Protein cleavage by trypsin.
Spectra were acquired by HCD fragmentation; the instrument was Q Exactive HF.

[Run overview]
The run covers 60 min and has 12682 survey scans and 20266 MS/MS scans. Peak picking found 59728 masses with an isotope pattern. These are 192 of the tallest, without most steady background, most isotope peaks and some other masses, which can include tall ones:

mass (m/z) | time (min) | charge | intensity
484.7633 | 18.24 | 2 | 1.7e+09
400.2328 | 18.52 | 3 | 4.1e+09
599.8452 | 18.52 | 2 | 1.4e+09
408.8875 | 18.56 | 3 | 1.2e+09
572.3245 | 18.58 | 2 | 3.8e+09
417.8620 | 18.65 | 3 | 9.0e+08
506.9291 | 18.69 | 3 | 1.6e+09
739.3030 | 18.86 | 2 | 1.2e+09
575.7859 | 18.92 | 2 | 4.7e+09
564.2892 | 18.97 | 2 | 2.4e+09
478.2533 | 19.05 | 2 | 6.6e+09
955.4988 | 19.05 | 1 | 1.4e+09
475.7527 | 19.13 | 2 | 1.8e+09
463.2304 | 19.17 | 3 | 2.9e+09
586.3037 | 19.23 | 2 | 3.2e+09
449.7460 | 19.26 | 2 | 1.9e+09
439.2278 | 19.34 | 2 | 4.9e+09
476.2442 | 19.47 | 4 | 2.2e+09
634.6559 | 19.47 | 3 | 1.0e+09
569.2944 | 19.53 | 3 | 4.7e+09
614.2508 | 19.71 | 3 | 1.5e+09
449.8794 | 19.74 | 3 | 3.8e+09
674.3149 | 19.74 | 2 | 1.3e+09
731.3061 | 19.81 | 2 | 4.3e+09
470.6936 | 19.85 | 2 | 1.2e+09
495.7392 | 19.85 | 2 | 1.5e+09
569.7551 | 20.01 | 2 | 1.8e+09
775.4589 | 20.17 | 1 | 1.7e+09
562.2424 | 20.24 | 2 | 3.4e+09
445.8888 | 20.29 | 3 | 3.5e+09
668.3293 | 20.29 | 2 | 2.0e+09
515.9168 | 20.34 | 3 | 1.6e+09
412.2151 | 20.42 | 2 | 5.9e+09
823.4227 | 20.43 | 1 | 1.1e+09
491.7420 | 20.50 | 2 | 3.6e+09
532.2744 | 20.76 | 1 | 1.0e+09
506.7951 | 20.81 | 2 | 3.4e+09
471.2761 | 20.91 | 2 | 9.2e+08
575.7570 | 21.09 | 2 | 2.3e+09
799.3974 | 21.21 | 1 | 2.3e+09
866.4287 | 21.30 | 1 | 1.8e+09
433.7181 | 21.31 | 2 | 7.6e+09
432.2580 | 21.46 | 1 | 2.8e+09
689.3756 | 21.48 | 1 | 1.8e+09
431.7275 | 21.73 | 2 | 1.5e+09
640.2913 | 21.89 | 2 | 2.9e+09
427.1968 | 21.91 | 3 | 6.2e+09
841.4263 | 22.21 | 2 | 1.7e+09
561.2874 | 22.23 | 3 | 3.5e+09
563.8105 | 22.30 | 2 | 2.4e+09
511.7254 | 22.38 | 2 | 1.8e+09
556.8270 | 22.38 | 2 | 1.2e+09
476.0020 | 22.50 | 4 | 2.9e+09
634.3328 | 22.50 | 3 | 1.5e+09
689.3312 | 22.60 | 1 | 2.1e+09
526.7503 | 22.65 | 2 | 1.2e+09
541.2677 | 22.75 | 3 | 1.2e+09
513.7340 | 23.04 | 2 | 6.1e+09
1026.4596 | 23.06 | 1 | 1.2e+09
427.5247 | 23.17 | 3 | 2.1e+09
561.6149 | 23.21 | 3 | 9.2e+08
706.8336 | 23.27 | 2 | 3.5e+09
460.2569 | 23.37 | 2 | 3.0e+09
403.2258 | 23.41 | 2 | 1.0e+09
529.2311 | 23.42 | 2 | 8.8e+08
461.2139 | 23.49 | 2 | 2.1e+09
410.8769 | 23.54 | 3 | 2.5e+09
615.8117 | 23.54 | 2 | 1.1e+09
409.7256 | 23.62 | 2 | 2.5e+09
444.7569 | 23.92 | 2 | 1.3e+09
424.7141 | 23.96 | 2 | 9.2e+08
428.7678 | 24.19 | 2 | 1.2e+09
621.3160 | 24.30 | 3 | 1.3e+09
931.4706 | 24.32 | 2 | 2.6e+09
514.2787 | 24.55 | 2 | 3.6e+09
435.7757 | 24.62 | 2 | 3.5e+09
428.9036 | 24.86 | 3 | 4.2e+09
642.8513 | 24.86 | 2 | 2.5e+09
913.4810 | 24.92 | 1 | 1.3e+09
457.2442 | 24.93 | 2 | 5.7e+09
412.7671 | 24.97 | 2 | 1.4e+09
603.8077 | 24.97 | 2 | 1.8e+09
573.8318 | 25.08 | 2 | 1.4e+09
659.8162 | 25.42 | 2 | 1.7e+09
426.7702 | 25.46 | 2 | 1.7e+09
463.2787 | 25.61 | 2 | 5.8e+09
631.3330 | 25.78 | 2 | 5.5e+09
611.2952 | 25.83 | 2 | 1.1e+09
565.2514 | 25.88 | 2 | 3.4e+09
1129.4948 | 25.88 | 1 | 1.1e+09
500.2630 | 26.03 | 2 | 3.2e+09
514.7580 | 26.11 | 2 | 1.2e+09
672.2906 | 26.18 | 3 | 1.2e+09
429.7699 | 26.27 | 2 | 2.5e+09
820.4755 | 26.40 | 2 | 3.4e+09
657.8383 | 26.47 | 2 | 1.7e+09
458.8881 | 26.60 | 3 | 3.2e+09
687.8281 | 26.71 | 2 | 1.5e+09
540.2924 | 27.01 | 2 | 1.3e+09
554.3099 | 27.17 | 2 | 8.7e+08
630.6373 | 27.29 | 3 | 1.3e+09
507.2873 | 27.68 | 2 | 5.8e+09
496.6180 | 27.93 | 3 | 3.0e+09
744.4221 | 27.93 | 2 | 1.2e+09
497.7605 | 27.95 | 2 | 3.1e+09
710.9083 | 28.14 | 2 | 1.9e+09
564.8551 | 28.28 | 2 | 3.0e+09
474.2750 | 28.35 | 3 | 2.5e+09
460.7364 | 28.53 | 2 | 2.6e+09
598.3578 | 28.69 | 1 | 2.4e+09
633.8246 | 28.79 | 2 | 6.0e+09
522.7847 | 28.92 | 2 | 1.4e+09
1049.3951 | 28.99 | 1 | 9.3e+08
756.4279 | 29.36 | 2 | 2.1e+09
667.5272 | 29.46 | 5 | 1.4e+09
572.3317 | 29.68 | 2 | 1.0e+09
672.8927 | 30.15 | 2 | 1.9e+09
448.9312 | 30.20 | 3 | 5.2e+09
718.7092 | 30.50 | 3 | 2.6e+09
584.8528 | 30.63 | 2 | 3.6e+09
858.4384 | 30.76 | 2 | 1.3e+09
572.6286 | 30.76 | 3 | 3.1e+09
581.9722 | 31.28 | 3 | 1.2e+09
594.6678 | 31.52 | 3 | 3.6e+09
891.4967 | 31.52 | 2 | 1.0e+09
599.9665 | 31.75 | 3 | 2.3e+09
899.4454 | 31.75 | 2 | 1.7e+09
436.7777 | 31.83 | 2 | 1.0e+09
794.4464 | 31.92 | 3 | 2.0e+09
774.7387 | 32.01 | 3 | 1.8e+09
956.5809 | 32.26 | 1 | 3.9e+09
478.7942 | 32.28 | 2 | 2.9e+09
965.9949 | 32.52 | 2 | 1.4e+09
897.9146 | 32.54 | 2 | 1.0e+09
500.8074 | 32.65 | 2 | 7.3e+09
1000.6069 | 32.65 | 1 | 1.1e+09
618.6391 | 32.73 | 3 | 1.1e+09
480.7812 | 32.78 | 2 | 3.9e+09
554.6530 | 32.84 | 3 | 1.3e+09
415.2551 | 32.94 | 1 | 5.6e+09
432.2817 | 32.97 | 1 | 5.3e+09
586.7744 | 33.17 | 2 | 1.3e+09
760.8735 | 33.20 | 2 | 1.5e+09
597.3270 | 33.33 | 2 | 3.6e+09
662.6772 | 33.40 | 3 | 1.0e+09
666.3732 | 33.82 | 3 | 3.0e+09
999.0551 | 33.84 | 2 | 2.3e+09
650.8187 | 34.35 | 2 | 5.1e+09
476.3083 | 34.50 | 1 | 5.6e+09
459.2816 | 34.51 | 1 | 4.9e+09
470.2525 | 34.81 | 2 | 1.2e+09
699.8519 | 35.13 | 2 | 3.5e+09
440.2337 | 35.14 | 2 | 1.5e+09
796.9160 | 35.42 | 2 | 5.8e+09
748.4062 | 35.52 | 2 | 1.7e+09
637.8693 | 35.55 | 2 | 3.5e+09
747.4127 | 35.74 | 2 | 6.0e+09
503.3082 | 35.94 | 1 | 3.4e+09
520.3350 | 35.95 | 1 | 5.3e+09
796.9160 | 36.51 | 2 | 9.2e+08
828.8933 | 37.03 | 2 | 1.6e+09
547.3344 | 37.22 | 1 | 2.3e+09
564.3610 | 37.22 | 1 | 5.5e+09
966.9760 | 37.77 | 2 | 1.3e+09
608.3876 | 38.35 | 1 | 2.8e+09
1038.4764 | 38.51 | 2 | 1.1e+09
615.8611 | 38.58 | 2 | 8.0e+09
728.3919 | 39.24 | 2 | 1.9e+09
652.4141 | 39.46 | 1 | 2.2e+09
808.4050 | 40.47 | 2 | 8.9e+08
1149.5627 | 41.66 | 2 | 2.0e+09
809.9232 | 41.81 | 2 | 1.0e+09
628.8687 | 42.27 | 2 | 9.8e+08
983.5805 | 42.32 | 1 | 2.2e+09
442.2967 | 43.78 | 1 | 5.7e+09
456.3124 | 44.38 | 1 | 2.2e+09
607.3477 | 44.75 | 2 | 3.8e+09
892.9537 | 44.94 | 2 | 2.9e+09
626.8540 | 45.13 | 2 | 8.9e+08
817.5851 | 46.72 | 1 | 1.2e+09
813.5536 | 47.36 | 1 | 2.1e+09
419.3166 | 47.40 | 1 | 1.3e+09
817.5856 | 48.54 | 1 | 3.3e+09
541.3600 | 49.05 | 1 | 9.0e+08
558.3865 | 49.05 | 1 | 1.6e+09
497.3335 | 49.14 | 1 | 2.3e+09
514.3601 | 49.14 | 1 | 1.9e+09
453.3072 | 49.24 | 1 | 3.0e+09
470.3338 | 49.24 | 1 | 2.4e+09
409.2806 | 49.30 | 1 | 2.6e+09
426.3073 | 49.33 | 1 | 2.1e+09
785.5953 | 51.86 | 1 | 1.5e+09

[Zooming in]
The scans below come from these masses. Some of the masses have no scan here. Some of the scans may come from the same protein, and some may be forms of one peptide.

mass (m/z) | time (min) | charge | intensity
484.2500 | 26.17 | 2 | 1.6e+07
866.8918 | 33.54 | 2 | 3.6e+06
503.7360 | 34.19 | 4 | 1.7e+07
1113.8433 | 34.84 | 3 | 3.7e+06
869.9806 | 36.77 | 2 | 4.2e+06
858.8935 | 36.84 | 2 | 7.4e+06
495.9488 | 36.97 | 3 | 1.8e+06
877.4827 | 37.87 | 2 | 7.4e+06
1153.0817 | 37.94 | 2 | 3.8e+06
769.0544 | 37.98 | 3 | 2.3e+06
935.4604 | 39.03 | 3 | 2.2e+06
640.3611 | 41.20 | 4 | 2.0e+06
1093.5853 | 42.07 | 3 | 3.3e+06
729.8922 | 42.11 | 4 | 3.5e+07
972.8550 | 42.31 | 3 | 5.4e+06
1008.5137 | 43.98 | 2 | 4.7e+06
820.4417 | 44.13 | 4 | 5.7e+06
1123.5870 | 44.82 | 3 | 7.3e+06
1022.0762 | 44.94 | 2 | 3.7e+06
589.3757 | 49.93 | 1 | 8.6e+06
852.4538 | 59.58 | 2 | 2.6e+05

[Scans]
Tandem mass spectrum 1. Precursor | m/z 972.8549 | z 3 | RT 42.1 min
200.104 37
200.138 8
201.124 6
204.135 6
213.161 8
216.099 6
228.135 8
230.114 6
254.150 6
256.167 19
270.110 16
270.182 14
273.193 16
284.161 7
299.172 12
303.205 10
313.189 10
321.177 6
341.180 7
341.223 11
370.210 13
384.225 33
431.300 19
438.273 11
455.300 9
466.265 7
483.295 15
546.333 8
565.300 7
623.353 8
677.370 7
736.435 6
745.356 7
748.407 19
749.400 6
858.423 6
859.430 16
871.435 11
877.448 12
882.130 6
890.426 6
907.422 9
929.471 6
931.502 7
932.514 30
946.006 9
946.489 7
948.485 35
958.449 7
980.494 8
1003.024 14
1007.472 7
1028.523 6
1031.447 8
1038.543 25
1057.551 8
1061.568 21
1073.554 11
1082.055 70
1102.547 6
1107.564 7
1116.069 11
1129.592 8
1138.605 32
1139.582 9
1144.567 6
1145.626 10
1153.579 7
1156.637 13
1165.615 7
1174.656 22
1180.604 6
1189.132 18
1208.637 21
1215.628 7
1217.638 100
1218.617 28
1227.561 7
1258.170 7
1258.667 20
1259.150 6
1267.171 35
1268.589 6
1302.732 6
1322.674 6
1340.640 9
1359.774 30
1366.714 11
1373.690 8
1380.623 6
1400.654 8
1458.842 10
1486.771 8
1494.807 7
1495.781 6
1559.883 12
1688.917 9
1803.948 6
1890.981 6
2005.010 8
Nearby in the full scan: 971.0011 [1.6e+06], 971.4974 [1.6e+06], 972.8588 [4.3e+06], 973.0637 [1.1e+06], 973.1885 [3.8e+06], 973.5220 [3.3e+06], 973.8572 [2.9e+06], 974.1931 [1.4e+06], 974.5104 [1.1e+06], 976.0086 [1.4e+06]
Putative peptide: AIAQVGTISANSDETVGKLIAEAMDKVGK
Confidence in the match: very strong, 99%
Other contenders: none
Identified fragments:
200.10	internal-AQ
200.14	internal-QV-CO
201.12	internal-IS
204.14	y2
228.14	internal-QV
256.17	b3
299.17	internal-AQV
303.21	y3
313.19	internal-IAQ
384.23	b4
431.30	y4
455.30	a5
466.27	b5-NH3
483.30	b5
546.33	y5
623.35	b7-H2O
677.37	y6
736.44	b8-H2O
748.41	y7
859.43	y8-H2O
877.45	y8
946.01	y18²⁺
948.49	y9
1003.02	y19²⁺
1038.54	y20²⁺
1061.57	y10
1073.55	y21-NH3²⁺
1082.06	y21²⁺
1129.59	y22-H2O²⁺
1138.61	y22²⁺
1156.64	y11-H2O
1174.66	y11
1180.60	y23-NH3²⁺
1189.13	y23²⁺
1208.64	y24-H2O²⁺
1217.64	y24²⁺
1258.17	y25-H2O²⁺
1258.67	y25-NH3²⁺
1267.17	y25²⁺
1322.67	y26-NH3²⁺
1340.64	b14-NH3
1359.77	y13
1366.71	y27²⁺
1458.84	y14
1559.88	y15
1688.92	y16
1803.95	y17
1890.98	y18
2005.01	y19

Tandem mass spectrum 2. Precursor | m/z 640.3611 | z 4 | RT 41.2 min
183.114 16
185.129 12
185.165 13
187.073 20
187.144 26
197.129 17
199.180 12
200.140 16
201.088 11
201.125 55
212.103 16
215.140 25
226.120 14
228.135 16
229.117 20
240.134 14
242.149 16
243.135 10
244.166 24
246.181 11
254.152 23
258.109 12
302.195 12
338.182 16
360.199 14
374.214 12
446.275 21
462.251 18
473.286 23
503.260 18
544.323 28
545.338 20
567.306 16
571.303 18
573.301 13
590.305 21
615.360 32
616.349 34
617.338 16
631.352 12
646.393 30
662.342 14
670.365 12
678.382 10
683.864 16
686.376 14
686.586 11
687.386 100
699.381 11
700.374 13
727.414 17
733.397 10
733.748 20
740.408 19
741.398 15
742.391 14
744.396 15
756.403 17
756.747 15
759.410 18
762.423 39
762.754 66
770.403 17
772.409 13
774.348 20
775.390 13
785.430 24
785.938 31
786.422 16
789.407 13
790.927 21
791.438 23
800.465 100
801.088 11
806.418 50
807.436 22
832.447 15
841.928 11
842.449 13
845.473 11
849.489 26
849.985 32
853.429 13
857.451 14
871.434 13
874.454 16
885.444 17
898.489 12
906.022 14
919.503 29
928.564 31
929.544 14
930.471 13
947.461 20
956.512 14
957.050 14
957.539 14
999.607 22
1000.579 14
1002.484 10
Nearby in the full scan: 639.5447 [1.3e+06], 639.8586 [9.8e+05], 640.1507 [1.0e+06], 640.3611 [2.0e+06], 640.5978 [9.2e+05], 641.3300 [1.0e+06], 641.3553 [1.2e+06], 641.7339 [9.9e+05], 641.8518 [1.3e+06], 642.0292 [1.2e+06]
Putative peptide: ASLSGTQTIKAELEQAKIAIEQAR selected as M+2
Confidence in the match: very strong, 98%
Other contenders: none
Identified fragments:
244.17	a3
254.15	b3-H2O
374.21	y3
503.26	y4
616.35	y5
670.37	y6-NH3
687.39	y6
733.40	y20³⁺
741.40	y13-NH3²⁺
762.42	y21³⁺
762.75	y21³⁺+i
770.40	b15-H2O²⁺
785.43	y14²⁺
785.94	y14²⁺+i
800.47	y7
806.42	b16-NH3²⁺
849.49	y15²⁺
849.99	y15²⁺+i
906.02	y16²⁺
928.56	y8
999.61	y9

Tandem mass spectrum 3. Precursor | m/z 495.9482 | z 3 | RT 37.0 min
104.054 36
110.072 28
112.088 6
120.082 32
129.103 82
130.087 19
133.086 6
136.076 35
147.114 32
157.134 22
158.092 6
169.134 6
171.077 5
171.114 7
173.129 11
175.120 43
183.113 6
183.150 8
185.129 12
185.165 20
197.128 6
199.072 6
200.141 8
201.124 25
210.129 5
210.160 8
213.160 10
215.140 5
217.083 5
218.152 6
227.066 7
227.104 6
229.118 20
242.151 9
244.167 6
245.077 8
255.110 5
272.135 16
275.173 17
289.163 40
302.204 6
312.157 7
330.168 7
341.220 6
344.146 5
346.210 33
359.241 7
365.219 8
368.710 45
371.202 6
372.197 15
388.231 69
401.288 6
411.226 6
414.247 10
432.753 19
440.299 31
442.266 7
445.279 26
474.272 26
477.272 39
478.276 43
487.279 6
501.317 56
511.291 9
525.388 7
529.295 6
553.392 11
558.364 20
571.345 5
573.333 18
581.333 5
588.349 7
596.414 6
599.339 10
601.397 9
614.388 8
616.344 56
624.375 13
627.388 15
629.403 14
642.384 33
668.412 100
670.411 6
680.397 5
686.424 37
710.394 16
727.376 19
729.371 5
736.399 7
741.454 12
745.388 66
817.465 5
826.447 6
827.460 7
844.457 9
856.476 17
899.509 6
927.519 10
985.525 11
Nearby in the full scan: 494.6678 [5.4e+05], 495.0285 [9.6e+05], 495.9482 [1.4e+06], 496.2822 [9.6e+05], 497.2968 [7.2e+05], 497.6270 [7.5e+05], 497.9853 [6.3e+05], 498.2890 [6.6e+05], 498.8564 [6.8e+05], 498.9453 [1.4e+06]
Putative peptide: AKLESLVEDLVNR
Confidence in the match: very strong, 98%
Other contenders: none
Identified fragments:
112.09	imm. R-NH3
158.09	y1-NH3
175.12	y1
183.11	b2-NH3
200.14	b2
272.14	y2-NH3
289.16	y2
312.16	internal-LES-H2O
330.17	internal-LES
344.15	internal-VED
371.20	y3-NH3
388.23	y3
442.27	b4
501.32	y4
511.29	b5-H2O
529.30	b5
599.34	b11²⁺
614.39	a6
616.34	y5
624.38	b6-H2O
642.38	b6
727.38	y6-H2O
741.45	b7
745.39	y6
826.45	y7-H2O
844.46	y7
985.53	b9

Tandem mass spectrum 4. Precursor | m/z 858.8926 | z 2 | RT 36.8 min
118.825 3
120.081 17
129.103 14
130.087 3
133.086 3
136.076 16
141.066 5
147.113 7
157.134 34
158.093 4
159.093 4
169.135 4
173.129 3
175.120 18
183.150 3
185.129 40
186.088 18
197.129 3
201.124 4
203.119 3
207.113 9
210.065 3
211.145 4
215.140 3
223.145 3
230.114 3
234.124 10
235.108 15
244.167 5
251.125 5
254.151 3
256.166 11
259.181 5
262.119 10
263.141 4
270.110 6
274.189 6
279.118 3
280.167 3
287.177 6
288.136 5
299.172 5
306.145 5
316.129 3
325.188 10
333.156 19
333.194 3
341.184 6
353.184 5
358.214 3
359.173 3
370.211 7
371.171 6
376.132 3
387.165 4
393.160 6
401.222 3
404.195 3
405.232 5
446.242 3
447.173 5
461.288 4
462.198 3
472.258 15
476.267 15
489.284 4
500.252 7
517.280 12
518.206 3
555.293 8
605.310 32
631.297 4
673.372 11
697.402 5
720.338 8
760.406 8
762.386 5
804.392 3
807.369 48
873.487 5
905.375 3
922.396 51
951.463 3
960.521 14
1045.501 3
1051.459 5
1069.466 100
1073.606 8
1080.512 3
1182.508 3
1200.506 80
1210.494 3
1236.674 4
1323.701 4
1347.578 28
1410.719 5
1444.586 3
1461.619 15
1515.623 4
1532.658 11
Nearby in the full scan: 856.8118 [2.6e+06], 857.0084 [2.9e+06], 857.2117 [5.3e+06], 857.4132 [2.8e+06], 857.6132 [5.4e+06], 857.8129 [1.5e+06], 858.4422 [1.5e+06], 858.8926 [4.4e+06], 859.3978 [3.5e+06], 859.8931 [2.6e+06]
Putative peptide: unassigned

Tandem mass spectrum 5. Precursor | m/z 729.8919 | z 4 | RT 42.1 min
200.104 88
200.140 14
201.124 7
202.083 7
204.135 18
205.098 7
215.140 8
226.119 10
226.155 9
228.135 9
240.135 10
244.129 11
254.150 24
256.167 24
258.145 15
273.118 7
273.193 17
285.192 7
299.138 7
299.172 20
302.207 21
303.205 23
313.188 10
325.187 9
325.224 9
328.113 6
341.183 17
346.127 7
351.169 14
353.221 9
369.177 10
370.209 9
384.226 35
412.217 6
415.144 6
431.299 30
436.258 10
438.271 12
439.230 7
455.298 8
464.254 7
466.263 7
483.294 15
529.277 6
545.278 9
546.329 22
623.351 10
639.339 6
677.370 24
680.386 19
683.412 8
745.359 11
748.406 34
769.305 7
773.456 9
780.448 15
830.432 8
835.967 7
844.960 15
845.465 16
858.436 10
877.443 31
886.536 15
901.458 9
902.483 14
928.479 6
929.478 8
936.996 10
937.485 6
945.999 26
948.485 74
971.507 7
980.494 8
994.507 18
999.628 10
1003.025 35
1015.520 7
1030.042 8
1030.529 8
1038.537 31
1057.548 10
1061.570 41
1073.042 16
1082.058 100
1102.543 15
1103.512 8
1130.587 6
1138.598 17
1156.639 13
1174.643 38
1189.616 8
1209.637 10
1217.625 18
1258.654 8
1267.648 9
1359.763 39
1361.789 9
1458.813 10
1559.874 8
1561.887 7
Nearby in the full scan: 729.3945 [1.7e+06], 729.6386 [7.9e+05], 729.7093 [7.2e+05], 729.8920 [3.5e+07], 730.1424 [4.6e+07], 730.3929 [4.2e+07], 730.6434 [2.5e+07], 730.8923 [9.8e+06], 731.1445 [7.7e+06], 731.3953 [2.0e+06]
Same neutral mass as scan 1, at another charge and at about the same time. The peaks in common include that scan's y13, y15, y18²⁺, y19²⁺, y20²⁺, y21²⁺, y22²⁺ and y24²⁺.
Putative peptide: AIAQVGTISANSDETVGKLIAEAMDKVGK
Confidence in the match: very strong, 99%
Other contenders: none
Identified fragments:
200.10	internal-AQ
200.14	internal-QV-CO
201.12	internal-IS
202.08	internal-NS
204.14	y2
215.14	internal-TI
228.14	internal-QV
240.14	internal-VGT-H2O
244.13	internal-DK
256.17	b3
258.15	internal-VGT
273.12	internal-SAN
285.19	y3-H2O
299.17	internal-AQV
303.21	y3
313.19	internal-IAQ
328.11	internal-DET-H2O
346.13	internal-DET
384.23	b4
431.30	y4
439.23	y8²⁺
455.30	a5
466.26	b5-NH3
483.29	b5
546.33	y5
623.35	b7-H2O
677.37	y6
680.39	y13²⁺
748.41	y7
780.45	y15²⁺
835.97	y16-H2O²⁺
844.96	y16²⁺
845.47	y16²⁺+i
877.44	y8
902.48	y17²⁺
937.00	y18-H2O²⁺
937.49	y18-NH3²⁺
946.00	y18²⁺
948.49	y9
994.51	y19-NH3²⁺
1003.03	y19²⁺
1030.04	y20-NH3²⁺
1038.54	y20²⁺
1061.57	y10
1073.04	y21-H2O²⁺
1082.06	y21²⁺
1138.60	y22²⁺
1156.64	y11-H2O
1174.64	y11
1217.63	y24²⁺
1258.65	y25-NH3²⁺
1359.76	y13
1559.87	y15

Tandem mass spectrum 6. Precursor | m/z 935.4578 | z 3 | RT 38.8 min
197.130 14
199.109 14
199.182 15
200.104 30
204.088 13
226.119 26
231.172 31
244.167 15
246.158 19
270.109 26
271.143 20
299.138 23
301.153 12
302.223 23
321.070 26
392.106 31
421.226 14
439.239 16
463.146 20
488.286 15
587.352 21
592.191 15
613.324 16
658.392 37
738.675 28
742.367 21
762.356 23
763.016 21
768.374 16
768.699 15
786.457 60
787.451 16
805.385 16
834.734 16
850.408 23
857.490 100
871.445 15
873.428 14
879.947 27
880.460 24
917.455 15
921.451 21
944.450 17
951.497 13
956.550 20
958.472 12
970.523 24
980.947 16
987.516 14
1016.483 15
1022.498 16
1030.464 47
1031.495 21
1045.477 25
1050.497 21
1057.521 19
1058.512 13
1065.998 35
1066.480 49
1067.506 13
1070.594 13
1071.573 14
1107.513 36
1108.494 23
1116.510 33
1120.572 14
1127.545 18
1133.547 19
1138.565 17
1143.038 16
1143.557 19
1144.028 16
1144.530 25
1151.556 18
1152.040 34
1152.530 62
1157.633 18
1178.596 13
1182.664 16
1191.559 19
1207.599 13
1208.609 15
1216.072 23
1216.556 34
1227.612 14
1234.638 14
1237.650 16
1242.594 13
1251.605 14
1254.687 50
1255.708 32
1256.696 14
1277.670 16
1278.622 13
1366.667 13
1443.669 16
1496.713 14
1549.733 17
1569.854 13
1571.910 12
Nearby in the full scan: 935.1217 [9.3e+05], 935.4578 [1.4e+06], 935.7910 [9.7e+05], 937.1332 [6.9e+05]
Putative peptide: ASYSMEFLKYDDAPNNVAQAVIEAR selected as M+2
Confidence in the match: strong, 90%
Other contenders: none
Identified fragments:
246.16	y2
488.29	y4
587.35	y5
658.39	y6
786.46	y7
857.49	y8
873.43	y16²⁺
956.55	y9
1057.52	b9
1070.59	y10
1108.49	b20²⁺

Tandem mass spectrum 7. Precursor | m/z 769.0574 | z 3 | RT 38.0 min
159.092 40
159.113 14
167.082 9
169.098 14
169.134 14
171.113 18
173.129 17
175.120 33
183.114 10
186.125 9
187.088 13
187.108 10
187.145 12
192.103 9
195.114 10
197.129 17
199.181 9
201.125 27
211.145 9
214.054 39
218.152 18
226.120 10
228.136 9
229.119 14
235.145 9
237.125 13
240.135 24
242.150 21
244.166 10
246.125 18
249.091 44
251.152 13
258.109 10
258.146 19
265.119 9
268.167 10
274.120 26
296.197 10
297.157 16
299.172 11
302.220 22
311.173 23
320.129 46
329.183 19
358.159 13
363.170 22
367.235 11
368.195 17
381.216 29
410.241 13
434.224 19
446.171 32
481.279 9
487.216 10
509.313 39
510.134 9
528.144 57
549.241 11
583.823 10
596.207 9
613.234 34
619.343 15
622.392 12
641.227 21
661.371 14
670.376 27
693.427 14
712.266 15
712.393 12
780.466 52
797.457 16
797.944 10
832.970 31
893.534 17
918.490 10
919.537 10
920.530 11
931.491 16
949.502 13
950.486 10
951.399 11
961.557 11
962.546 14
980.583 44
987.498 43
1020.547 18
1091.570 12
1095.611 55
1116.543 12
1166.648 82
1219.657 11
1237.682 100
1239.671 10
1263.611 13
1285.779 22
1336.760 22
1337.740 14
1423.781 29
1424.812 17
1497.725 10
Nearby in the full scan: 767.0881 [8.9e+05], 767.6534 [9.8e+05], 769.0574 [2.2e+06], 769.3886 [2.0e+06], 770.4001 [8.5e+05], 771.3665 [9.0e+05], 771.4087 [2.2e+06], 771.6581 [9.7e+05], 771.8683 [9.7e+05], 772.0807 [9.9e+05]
Putative peptide: TM(ox)AC(triox)GIAGLSVAADSLSAIKYAK
Confidence in the match: strong, 90%
Other contenders: none
Identified fragments:
159.11	internal-SV-CO
169.10	internal-SV-H2O
171.11	internal-GI
187.11	internal-SV
201.13	y2-NH3
218.15	y2
240.14	internal-GLS-H2O
242.15	internal-GIA
249.09	b2
258.11	internal-AAD
258.15	internal-GLS
299.17	internal-GIAG
320.13	b3
329.18	internal-AGLS
381.22	y3
509.31	y4
510.13	b5-H2O
528.14	b5
583.82	y11²⁺
613.23	a6
619.34	y12²⁺
622.39	y5
641.23	b6
693.43	y6
712.27	b7
712.39	y14²⁺
780.47	y7
797.46	y16²⁺
832.97	y17²⁺
893.53	y8
951.40	b10-H2O
980.58	y9
1095.61	y10
1166.65	y11
1219.66	y12-H2O
1237.68	y12
1336.76	y13
1423.78	y14

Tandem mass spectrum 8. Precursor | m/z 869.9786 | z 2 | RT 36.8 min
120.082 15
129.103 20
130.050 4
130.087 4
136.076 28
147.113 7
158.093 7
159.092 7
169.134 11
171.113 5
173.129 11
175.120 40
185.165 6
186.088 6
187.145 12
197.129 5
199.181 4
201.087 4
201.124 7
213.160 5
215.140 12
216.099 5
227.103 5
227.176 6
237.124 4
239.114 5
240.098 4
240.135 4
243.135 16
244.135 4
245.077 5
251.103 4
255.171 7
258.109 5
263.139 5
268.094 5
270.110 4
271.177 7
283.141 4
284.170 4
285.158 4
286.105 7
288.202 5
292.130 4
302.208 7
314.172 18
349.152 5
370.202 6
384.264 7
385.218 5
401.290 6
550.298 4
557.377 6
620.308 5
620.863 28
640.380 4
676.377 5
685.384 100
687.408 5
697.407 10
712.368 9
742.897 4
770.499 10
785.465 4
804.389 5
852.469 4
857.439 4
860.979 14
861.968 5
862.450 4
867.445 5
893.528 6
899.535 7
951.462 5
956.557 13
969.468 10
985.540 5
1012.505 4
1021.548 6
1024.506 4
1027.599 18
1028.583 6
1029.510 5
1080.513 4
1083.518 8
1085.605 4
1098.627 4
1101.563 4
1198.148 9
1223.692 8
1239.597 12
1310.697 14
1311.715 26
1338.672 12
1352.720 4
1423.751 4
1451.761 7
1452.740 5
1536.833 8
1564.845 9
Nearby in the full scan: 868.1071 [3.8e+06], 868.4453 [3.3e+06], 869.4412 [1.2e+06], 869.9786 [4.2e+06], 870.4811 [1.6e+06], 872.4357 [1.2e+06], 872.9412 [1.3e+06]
Putative peptide: (fo)-LLDEGRAGENVGVLLR
Confidence in the match: moderate, 75%
Other contenders: none
Identified fragments:
158.09	y1-NH3
175.12	y1
185.17	internal-VL-CO
213.16	internal-VL
227.18	a2
240.10	internal-AGE-H2O
245.08	internal-DE
255.17	b2
258.11	internal-AGE
271.18	y2-NH3
288.20	y2
370.20	b3
384.26	y3-NH3
401.29	y3
557.38	y5
620.31	b12²⁺
620.86	y12²⁺
676.38	y13-H2O²⁺
685.38	y13²⁺
712.37	b6
742.90	y14²⁺
770.50	y7
860.98	precursor-H2O²⁺
899.54	y8
951.46	b9-H2O
956.56	y9
969.47	b9
1027.60	y10
1083.52	b10
1223.69	y12-NH3
1239.60	b12
1338.67	b13
1352.72	y13-NH3
1451.76	b14
1564.85	b15

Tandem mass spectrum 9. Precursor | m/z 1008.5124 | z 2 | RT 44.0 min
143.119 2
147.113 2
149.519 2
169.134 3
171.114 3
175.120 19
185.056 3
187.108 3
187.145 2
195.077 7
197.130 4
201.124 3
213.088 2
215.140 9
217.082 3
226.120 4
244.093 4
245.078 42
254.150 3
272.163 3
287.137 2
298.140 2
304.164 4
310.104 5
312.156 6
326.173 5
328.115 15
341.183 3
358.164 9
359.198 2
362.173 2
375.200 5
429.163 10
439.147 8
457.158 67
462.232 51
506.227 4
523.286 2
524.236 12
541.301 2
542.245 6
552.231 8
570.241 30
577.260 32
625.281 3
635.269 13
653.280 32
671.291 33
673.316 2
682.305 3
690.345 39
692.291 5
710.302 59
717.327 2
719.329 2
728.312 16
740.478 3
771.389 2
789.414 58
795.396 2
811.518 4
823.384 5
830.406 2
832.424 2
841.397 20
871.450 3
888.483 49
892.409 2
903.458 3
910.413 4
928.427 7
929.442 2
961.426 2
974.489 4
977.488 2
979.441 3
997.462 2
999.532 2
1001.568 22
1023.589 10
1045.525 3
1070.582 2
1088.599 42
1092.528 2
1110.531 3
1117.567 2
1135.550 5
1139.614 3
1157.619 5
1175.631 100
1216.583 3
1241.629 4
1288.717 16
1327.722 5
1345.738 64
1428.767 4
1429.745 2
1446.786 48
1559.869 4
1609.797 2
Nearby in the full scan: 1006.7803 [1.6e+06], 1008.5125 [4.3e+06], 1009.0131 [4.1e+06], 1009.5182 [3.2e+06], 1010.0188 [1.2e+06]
Putative peptide: (pyro)-QTDELTGLSSLVVLDSAER
Confidence in the match: very strong, 99%
Other contenders: none
Identified fragments:
143.12	internal-GL-CO
171.11	internal-GL
175.12	y1
187.15	internal-LT-CO
195.08	b2-H2O
197.13	internal-LT-H2O
201.12	internal-LS
213.09	b2
215.14	internal-LT
217.08	internal-TD
245.08	internal-DE
254.15	internal-LTG-H2O
272.16	internal-LTG
287.14	y2-NH3
304.16	y2
310.10	b3-H2O
328.12	b3
358.16	internal-DEL
375.20	y3
429.16	a4
439.15	b4-H2O
457.16	b4
462.23	y4
542.25	a5
552.23	b5-H2O
570.24	b5
577.26	y5
653.28	b6-H2O
671.29	b6
673.32	y6-NH3
690.35	y6
710.30	b7-H2O
728.31	b7
789.41	y7
823.38	b8-H2O
841.40	b8
871.45	y8-NH3
888.48	y8
910.41	b9-H2O
928.43	b9
1001.57	y9
1070.58	y10-H2O
1088.60	y10
1110.53	b11-H2O
1157.62	y11-H2O
1175.63	y11
1288.72	y12
1327.72	y13-H2O
1345.74	y13
1428.77	y14-H2O
1446.79	y14
1559.87	y15

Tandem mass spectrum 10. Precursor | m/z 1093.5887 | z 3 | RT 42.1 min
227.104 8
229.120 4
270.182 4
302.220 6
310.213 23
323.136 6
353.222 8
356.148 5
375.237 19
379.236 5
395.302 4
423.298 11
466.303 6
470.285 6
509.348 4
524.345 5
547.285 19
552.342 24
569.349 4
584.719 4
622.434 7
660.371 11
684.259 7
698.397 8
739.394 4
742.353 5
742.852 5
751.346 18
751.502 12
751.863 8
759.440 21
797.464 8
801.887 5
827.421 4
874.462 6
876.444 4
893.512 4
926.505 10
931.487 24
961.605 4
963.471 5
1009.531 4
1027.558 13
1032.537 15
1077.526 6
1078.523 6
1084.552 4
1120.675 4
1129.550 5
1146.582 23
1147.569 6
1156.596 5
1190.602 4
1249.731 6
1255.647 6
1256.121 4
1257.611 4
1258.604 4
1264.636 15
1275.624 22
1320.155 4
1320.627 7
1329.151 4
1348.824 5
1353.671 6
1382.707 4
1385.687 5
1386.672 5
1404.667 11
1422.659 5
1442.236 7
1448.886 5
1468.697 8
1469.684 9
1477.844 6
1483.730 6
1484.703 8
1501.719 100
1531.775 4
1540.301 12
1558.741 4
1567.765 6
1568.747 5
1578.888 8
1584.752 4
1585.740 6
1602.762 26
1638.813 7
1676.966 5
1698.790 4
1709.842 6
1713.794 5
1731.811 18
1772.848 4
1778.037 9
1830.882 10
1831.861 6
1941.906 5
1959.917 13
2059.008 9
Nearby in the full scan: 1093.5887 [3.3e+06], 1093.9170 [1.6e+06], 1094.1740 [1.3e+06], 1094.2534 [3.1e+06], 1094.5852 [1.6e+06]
Putative peptide: AKPVLLEPIMKVEVETPEENTGDVIGDLSR
Confidence in the match: strong, 90%
Other contenders: none
Identified fragments:
227.10	internal-EP
229.12	internal-VE
270.18	internal-VIG
310.21	internal-PVL
356.15	internal-PEE
375.24	y3
379.24	b4-NH3
423.30	internal-PVLL
470.29	internal-PIMK
509.35	b5
547.29	y5
552.34	internal-PVLLE
569.35	internal-PIMKV
622.43	b6
660.37	y6
698.40	internal-PIMKVE
742.35	y14-H2O²⁺
742.85	y14-NH3²⁺
759.44	y7
801.89	y15²⁺
874.46	y8
931.49	y9
961.61	b9
1032.54	y10
1129.55	y11-NH3
1146.58	y11
1256.12	y23-NH3²⁺
1257.61	y12-H2O
1258.60	y12-NH3
1264.64	y23²⁺
1275.62	y12
1320.16	y24-H2O²⁺
1329.15	y24²⁺
1385.69	y25²⁺
1386.67	y13-H2O
1404.67	y13
1442.24	y26²⁺
1484.70	y14-NH3
1501.72	y14
1531.78	y28-NH3²⁺
1540.30	y28²⁺
1584.75	y15-H2O
1585.74	y15-NH3
1602.76	y15
1676.97	b15
1713.79	y16-H2O
1731.81	y16
1778.04	b16
1830.88	y17
1941.91	y18-H2O
1959.92	y18
2059.01	y19

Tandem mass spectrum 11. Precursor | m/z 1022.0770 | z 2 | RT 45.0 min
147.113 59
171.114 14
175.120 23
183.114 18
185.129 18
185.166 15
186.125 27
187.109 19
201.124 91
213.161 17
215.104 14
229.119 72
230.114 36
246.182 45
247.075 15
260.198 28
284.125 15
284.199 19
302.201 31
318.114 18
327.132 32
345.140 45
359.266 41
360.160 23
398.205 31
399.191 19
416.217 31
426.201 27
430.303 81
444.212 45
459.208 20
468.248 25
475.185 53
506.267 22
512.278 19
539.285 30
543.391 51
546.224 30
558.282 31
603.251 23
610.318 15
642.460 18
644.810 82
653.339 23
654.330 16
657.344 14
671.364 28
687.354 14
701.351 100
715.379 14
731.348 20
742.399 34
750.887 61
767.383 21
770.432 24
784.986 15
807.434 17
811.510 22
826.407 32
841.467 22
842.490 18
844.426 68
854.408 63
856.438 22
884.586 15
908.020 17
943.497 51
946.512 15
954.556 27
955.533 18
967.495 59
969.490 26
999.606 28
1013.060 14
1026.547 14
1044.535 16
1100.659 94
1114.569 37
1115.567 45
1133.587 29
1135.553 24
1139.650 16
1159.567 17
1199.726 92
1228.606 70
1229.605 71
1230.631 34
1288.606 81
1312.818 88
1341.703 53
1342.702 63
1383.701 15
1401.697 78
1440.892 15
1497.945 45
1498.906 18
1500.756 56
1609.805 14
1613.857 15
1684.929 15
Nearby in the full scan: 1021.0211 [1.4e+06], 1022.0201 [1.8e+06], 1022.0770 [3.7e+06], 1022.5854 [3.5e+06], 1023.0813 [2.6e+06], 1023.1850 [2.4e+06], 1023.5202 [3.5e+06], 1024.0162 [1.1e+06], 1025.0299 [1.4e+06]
Putative peptide: DIMDAGKLVTDELVIALVK
Confidence in the match: very strong, 99%
Other contenders: none
Identified fragments:
147.11	y1
185.13	internal-IA
185.17	internal-LV-CO
186.13	internal-GK
201.12	a2
213.16	internal-LV
229.12	b2
246.18	y2
247.08	internal-MD
284.20	internal-VIA
318.11	internal-MDA
359.27	y3
360.16	b3
430.30	y4
459.21	internal-TDEL
475.19	b4
543.39	y5
546.22	b5
603.25	b6
642.46	y6
644.81	b12²⁺
701.35	b13²⁺
731.35	b7
750.89	b14²⁺
784.99	y15²⁺
807.43	b15²⁺
826.41	b8-H2O
842.49	y16²⁺
844.43	b8
884.59	y8
908.02	y17²⁺
943.50	b9
999.61	y9
1013.06	precursor-H2O²⁺
1044.54	b10
1100.66	y10
1159.57	b11
1199.73	y11
1288.61	b12
1312.82	y12
1383.70	b13-H2O
1401.70	b13
1440.89	y13
1497.95	y14
1500.76	b14
1613.86	b15

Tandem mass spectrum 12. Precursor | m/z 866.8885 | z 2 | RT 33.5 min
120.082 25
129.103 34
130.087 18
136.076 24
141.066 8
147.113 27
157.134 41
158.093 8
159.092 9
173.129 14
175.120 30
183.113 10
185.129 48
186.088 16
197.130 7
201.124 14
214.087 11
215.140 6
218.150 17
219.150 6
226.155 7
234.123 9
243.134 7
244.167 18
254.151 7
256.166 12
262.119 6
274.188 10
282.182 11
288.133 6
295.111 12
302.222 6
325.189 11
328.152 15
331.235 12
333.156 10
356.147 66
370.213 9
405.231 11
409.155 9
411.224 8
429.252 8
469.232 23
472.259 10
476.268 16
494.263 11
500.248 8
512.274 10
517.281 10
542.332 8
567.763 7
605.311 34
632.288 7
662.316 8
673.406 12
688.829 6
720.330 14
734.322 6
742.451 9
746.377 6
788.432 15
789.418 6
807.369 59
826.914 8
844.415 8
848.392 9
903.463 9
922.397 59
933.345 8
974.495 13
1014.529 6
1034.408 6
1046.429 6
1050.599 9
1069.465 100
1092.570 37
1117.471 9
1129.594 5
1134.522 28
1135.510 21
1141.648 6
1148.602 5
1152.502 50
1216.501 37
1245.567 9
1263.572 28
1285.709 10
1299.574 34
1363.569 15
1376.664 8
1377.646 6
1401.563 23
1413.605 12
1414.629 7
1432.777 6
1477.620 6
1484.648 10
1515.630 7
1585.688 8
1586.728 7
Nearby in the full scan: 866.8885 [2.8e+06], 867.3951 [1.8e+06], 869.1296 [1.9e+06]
Putative peptide: unassigned

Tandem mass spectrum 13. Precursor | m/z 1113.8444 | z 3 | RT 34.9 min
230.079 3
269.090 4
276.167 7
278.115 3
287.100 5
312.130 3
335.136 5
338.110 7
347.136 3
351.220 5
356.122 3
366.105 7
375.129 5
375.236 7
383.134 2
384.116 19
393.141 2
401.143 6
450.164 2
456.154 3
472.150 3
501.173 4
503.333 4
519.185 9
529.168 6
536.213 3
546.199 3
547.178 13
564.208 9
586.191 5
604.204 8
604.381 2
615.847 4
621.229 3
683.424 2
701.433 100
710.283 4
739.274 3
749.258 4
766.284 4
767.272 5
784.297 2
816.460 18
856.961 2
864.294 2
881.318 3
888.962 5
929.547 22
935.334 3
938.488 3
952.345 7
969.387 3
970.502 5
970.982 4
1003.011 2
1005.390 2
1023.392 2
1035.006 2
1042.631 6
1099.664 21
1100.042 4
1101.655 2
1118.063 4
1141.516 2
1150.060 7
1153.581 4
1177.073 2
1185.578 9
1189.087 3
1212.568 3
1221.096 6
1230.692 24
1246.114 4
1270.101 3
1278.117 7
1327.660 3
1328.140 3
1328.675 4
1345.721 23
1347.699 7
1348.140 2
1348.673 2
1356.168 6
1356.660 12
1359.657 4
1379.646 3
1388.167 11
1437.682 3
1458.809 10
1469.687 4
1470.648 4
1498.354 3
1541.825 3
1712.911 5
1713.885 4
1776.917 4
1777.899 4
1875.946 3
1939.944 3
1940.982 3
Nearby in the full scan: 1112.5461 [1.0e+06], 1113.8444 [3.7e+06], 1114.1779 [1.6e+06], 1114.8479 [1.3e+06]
Putative peptide: AGDGN(deam)YGYNAATEEYGNMIDMGILDPTKVTR selected as M+2
Confidence in the match: weak, 55%
Other contenders: AGDGNYGYN(deam)AATEEYGNMIDMGILDPTKVTR selected as M+2 (very weak, 15%); AGDGNYGYNAATEEYGN(deam)MIDMGILDPTKVTR selected as M+2 (very weak, 15%); AGDGNYGYNAATEEYGNMIDMGILDPTKVTR selected as M+3 (very weak, 5%)
Identified fragments, assuming the first:
230.08	internal-GDG
276.17	y2
278.12	internal-YN
335.14	internal-GYN
351.22	y6²⁺
375.24	y3
393.14	internal-GN(deam)YG
503.33	y4
604.38	y5
615.85	y11²⁺
683.42	y6-H2O
701.43	y6
816.46	y7
929.55	y8
1042.63	y9
1230.69	y11
1345.72	y12
1458.81	y13

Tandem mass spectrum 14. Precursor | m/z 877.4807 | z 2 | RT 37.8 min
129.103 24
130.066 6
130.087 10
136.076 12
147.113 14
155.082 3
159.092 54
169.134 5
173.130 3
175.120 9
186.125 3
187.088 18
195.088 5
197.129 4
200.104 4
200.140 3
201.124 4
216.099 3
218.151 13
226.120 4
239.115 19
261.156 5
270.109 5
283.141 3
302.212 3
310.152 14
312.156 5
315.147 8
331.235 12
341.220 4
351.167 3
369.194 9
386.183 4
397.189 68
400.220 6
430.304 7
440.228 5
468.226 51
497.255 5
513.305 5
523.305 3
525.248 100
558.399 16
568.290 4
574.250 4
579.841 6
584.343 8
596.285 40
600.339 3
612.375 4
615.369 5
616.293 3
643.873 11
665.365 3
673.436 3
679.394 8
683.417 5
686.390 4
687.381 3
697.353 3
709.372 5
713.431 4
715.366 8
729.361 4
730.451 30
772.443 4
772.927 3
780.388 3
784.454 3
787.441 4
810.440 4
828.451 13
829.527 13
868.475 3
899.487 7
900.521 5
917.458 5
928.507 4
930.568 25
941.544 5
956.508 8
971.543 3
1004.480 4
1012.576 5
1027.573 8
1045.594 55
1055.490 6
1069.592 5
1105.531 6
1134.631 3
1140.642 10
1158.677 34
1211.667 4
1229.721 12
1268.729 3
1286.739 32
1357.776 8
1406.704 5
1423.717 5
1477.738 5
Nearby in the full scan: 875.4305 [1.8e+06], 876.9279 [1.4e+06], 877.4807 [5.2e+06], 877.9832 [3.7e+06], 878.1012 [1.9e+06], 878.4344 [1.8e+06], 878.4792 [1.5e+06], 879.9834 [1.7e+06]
Putative peptide: (pyro)-QIWGAAVDTVGDKVLAK
Confidence in the match: weak, 60%
Other contenders: (pyro)-QIWAGAVDTVGDKVLAK (very weak, 15%)
Identified fragments, assuming the first:
129.10	y1-H2O
130.09	y1-NH3
147.11	y1
159.09	imm. W
197.13	a2
200.10	internal-GAA
200.14	y2-H2O
201.12	y2-NH3
218.15	y2
315.15	internal-WGA
331.24	y3
386.18	internal-WGAA
400.22	internal-VGDK
430.30	y4
440.23	a4
468.23	b4
523.31	y10²⁺
558.40	y5
643.87	y13²⁺
673.44	y6
709.37	b7
713.43	y7-NH3
730.45	y7
829.53	y8
868.48	precursor-H2O²⁺
930.57	y9
1027.57	y10-H2O
1045.59	y10
1268.73	y13-H2O
1286.74	y13
1406.70	b14-NH3
1423.72	b14

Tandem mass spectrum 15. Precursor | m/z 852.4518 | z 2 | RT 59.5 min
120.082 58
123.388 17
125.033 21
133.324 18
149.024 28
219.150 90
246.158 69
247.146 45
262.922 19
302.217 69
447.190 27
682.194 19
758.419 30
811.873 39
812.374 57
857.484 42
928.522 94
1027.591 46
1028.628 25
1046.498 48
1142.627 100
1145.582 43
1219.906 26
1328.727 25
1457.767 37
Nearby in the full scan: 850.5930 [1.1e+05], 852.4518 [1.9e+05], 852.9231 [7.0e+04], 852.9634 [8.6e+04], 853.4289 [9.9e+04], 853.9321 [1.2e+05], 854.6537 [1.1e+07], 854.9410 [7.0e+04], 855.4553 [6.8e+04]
Putative peptide: FVESVDVAVNLGIDAR
Confidence in the match: very strong, 99%
Other contenders: none
Identified fragments:
120.08	imm. F
219.15	a2
246.16	y2
247.15	b2
758.42	y7
857.48	y8
928.52	y9
1027.59	y10
1142.63	y11
1328.73	y13
1457.77	y14

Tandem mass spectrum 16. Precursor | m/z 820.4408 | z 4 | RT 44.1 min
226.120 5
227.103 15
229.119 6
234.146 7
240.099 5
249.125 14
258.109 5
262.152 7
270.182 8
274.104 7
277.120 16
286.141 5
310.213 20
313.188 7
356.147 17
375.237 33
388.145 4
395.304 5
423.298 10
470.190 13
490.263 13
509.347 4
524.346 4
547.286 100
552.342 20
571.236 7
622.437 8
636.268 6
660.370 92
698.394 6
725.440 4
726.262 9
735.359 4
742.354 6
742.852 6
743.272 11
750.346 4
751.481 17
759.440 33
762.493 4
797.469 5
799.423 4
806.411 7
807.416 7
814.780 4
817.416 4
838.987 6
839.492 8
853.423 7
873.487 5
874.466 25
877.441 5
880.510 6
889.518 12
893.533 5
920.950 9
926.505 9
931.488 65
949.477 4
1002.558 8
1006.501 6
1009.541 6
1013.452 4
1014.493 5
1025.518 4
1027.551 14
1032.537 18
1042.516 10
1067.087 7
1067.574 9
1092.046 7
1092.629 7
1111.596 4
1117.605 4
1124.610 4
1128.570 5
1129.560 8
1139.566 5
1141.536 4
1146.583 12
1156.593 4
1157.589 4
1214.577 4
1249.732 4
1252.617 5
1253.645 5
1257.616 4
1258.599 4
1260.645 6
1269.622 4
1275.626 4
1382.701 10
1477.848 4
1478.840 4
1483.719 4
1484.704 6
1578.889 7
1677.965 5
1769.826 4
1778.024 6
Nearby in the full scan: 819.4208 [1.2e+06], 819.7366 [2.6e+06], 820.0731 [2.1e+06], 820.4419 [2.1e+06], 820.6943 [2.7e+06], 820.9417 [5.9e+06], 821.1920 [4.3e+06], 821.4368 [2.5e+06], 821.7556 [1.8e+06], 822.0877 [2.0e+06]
The same neutral mass as scan 10, in a different charge state, but 2 min later. The peaks in common include that scan's y5, y6, y7, y8, y9, y10, y11 and y12.
Putative peptide: AKPVLLEPIMKVEVETPEENTGDVIGDLSR
Confidence in the match: very strong, 99%
Other contenders: none
Identified fragments:
227.10	internal-EP
229.12	internal-VE
262.15	y2
270.18	internal-VIG
274.10	internal-TGD
286.14	internal-IGD
310.21	internal-PVL
356.15	internal-PEE
375.24	y3
423.30	internal-PVLL
470.19	internal-PEEN
490.26	y4
509.35	b5
547.29	y5
552.34	internal-PVLLE
571.24	internal-PEENT
622.44	b6
660.37	y6
698.39	internal-PIMKVE
742.35	y14-H2O²⁺
742.85	y14-NH3²⁺
751.48	b7
759.44	y7
838.99	b15²⁺
839.49	b15²⁺+i
874.47	y8
880.51	b16-H2O²⁺
889.52	b16²⁺
931.49	y9
1002.56	b18²⁺
1032.54	y10
1067.09	b19²⁺
1128.57	y11-H2O
1129.56	y11-NH3
1146.58	y11
1257.62	y12-H2O
1258.60	y12-NH3
1260.65	b23²⁺
1275.63	y12
1483.72	y14-H2O
1484.70	y14-NH3
1778.02	b16

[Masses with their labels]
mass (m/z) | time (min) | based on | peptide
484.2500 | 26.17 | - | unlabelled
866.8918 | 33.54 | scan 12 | unlabelled
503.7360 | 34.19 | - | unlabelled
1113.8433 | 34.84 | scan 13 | AGDGN(deam)YGYNAATEEYGNMIDMGILDPTKVTR selected as M+2 (uncertain)
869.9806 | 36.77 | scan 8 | (fo)-LLDEGRAGENVGVLLR (uncertain)
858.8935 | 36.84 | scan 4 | unlabelled
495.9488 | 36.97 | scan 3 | AKLESLVEDLVNR
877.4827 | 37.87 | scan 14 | (pyro)-QIWGAAVDTVGDKVLAK (uncertain)
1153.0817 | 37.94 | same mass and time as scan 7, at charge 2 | TM(ox)AC(triox)GIAGLSVAADSLSAIKYAK
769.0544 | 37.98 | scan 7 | TM(ox)AC(triox)GIAGLSVAADSLSAIKYAK
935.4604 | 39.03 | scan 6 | ASYSMEFLKYDDAPNNVAQAVIEAR selected as M+2
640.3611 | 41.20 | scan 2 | ASLSGTQTIKAELEQAKIAIEQAR selected as M+2
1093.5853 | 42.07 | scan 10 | AKPVLLEPIMKVEVETPEENTGDVIGDLSR
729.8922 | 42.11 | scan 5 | AIAQVGTISANSDETVGKLIAEAMDKVGK
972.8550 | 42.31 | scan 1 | AIAQVGTISANSDETVGKLIAEAMDKVGK
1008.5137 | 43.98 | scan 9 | (pyro)-QTDELTGLSSLVVLDSAER
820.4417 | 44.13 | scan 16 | AKPVLLEPIMKVEVETPEENTGDVIGDLSR
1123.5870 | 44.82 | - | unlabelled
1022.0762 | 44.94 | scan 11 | DIMDAGKLVTDELVIALVK
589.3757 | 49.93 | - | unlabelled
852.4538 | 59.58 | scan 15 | FVESVDVAVNLGIDAR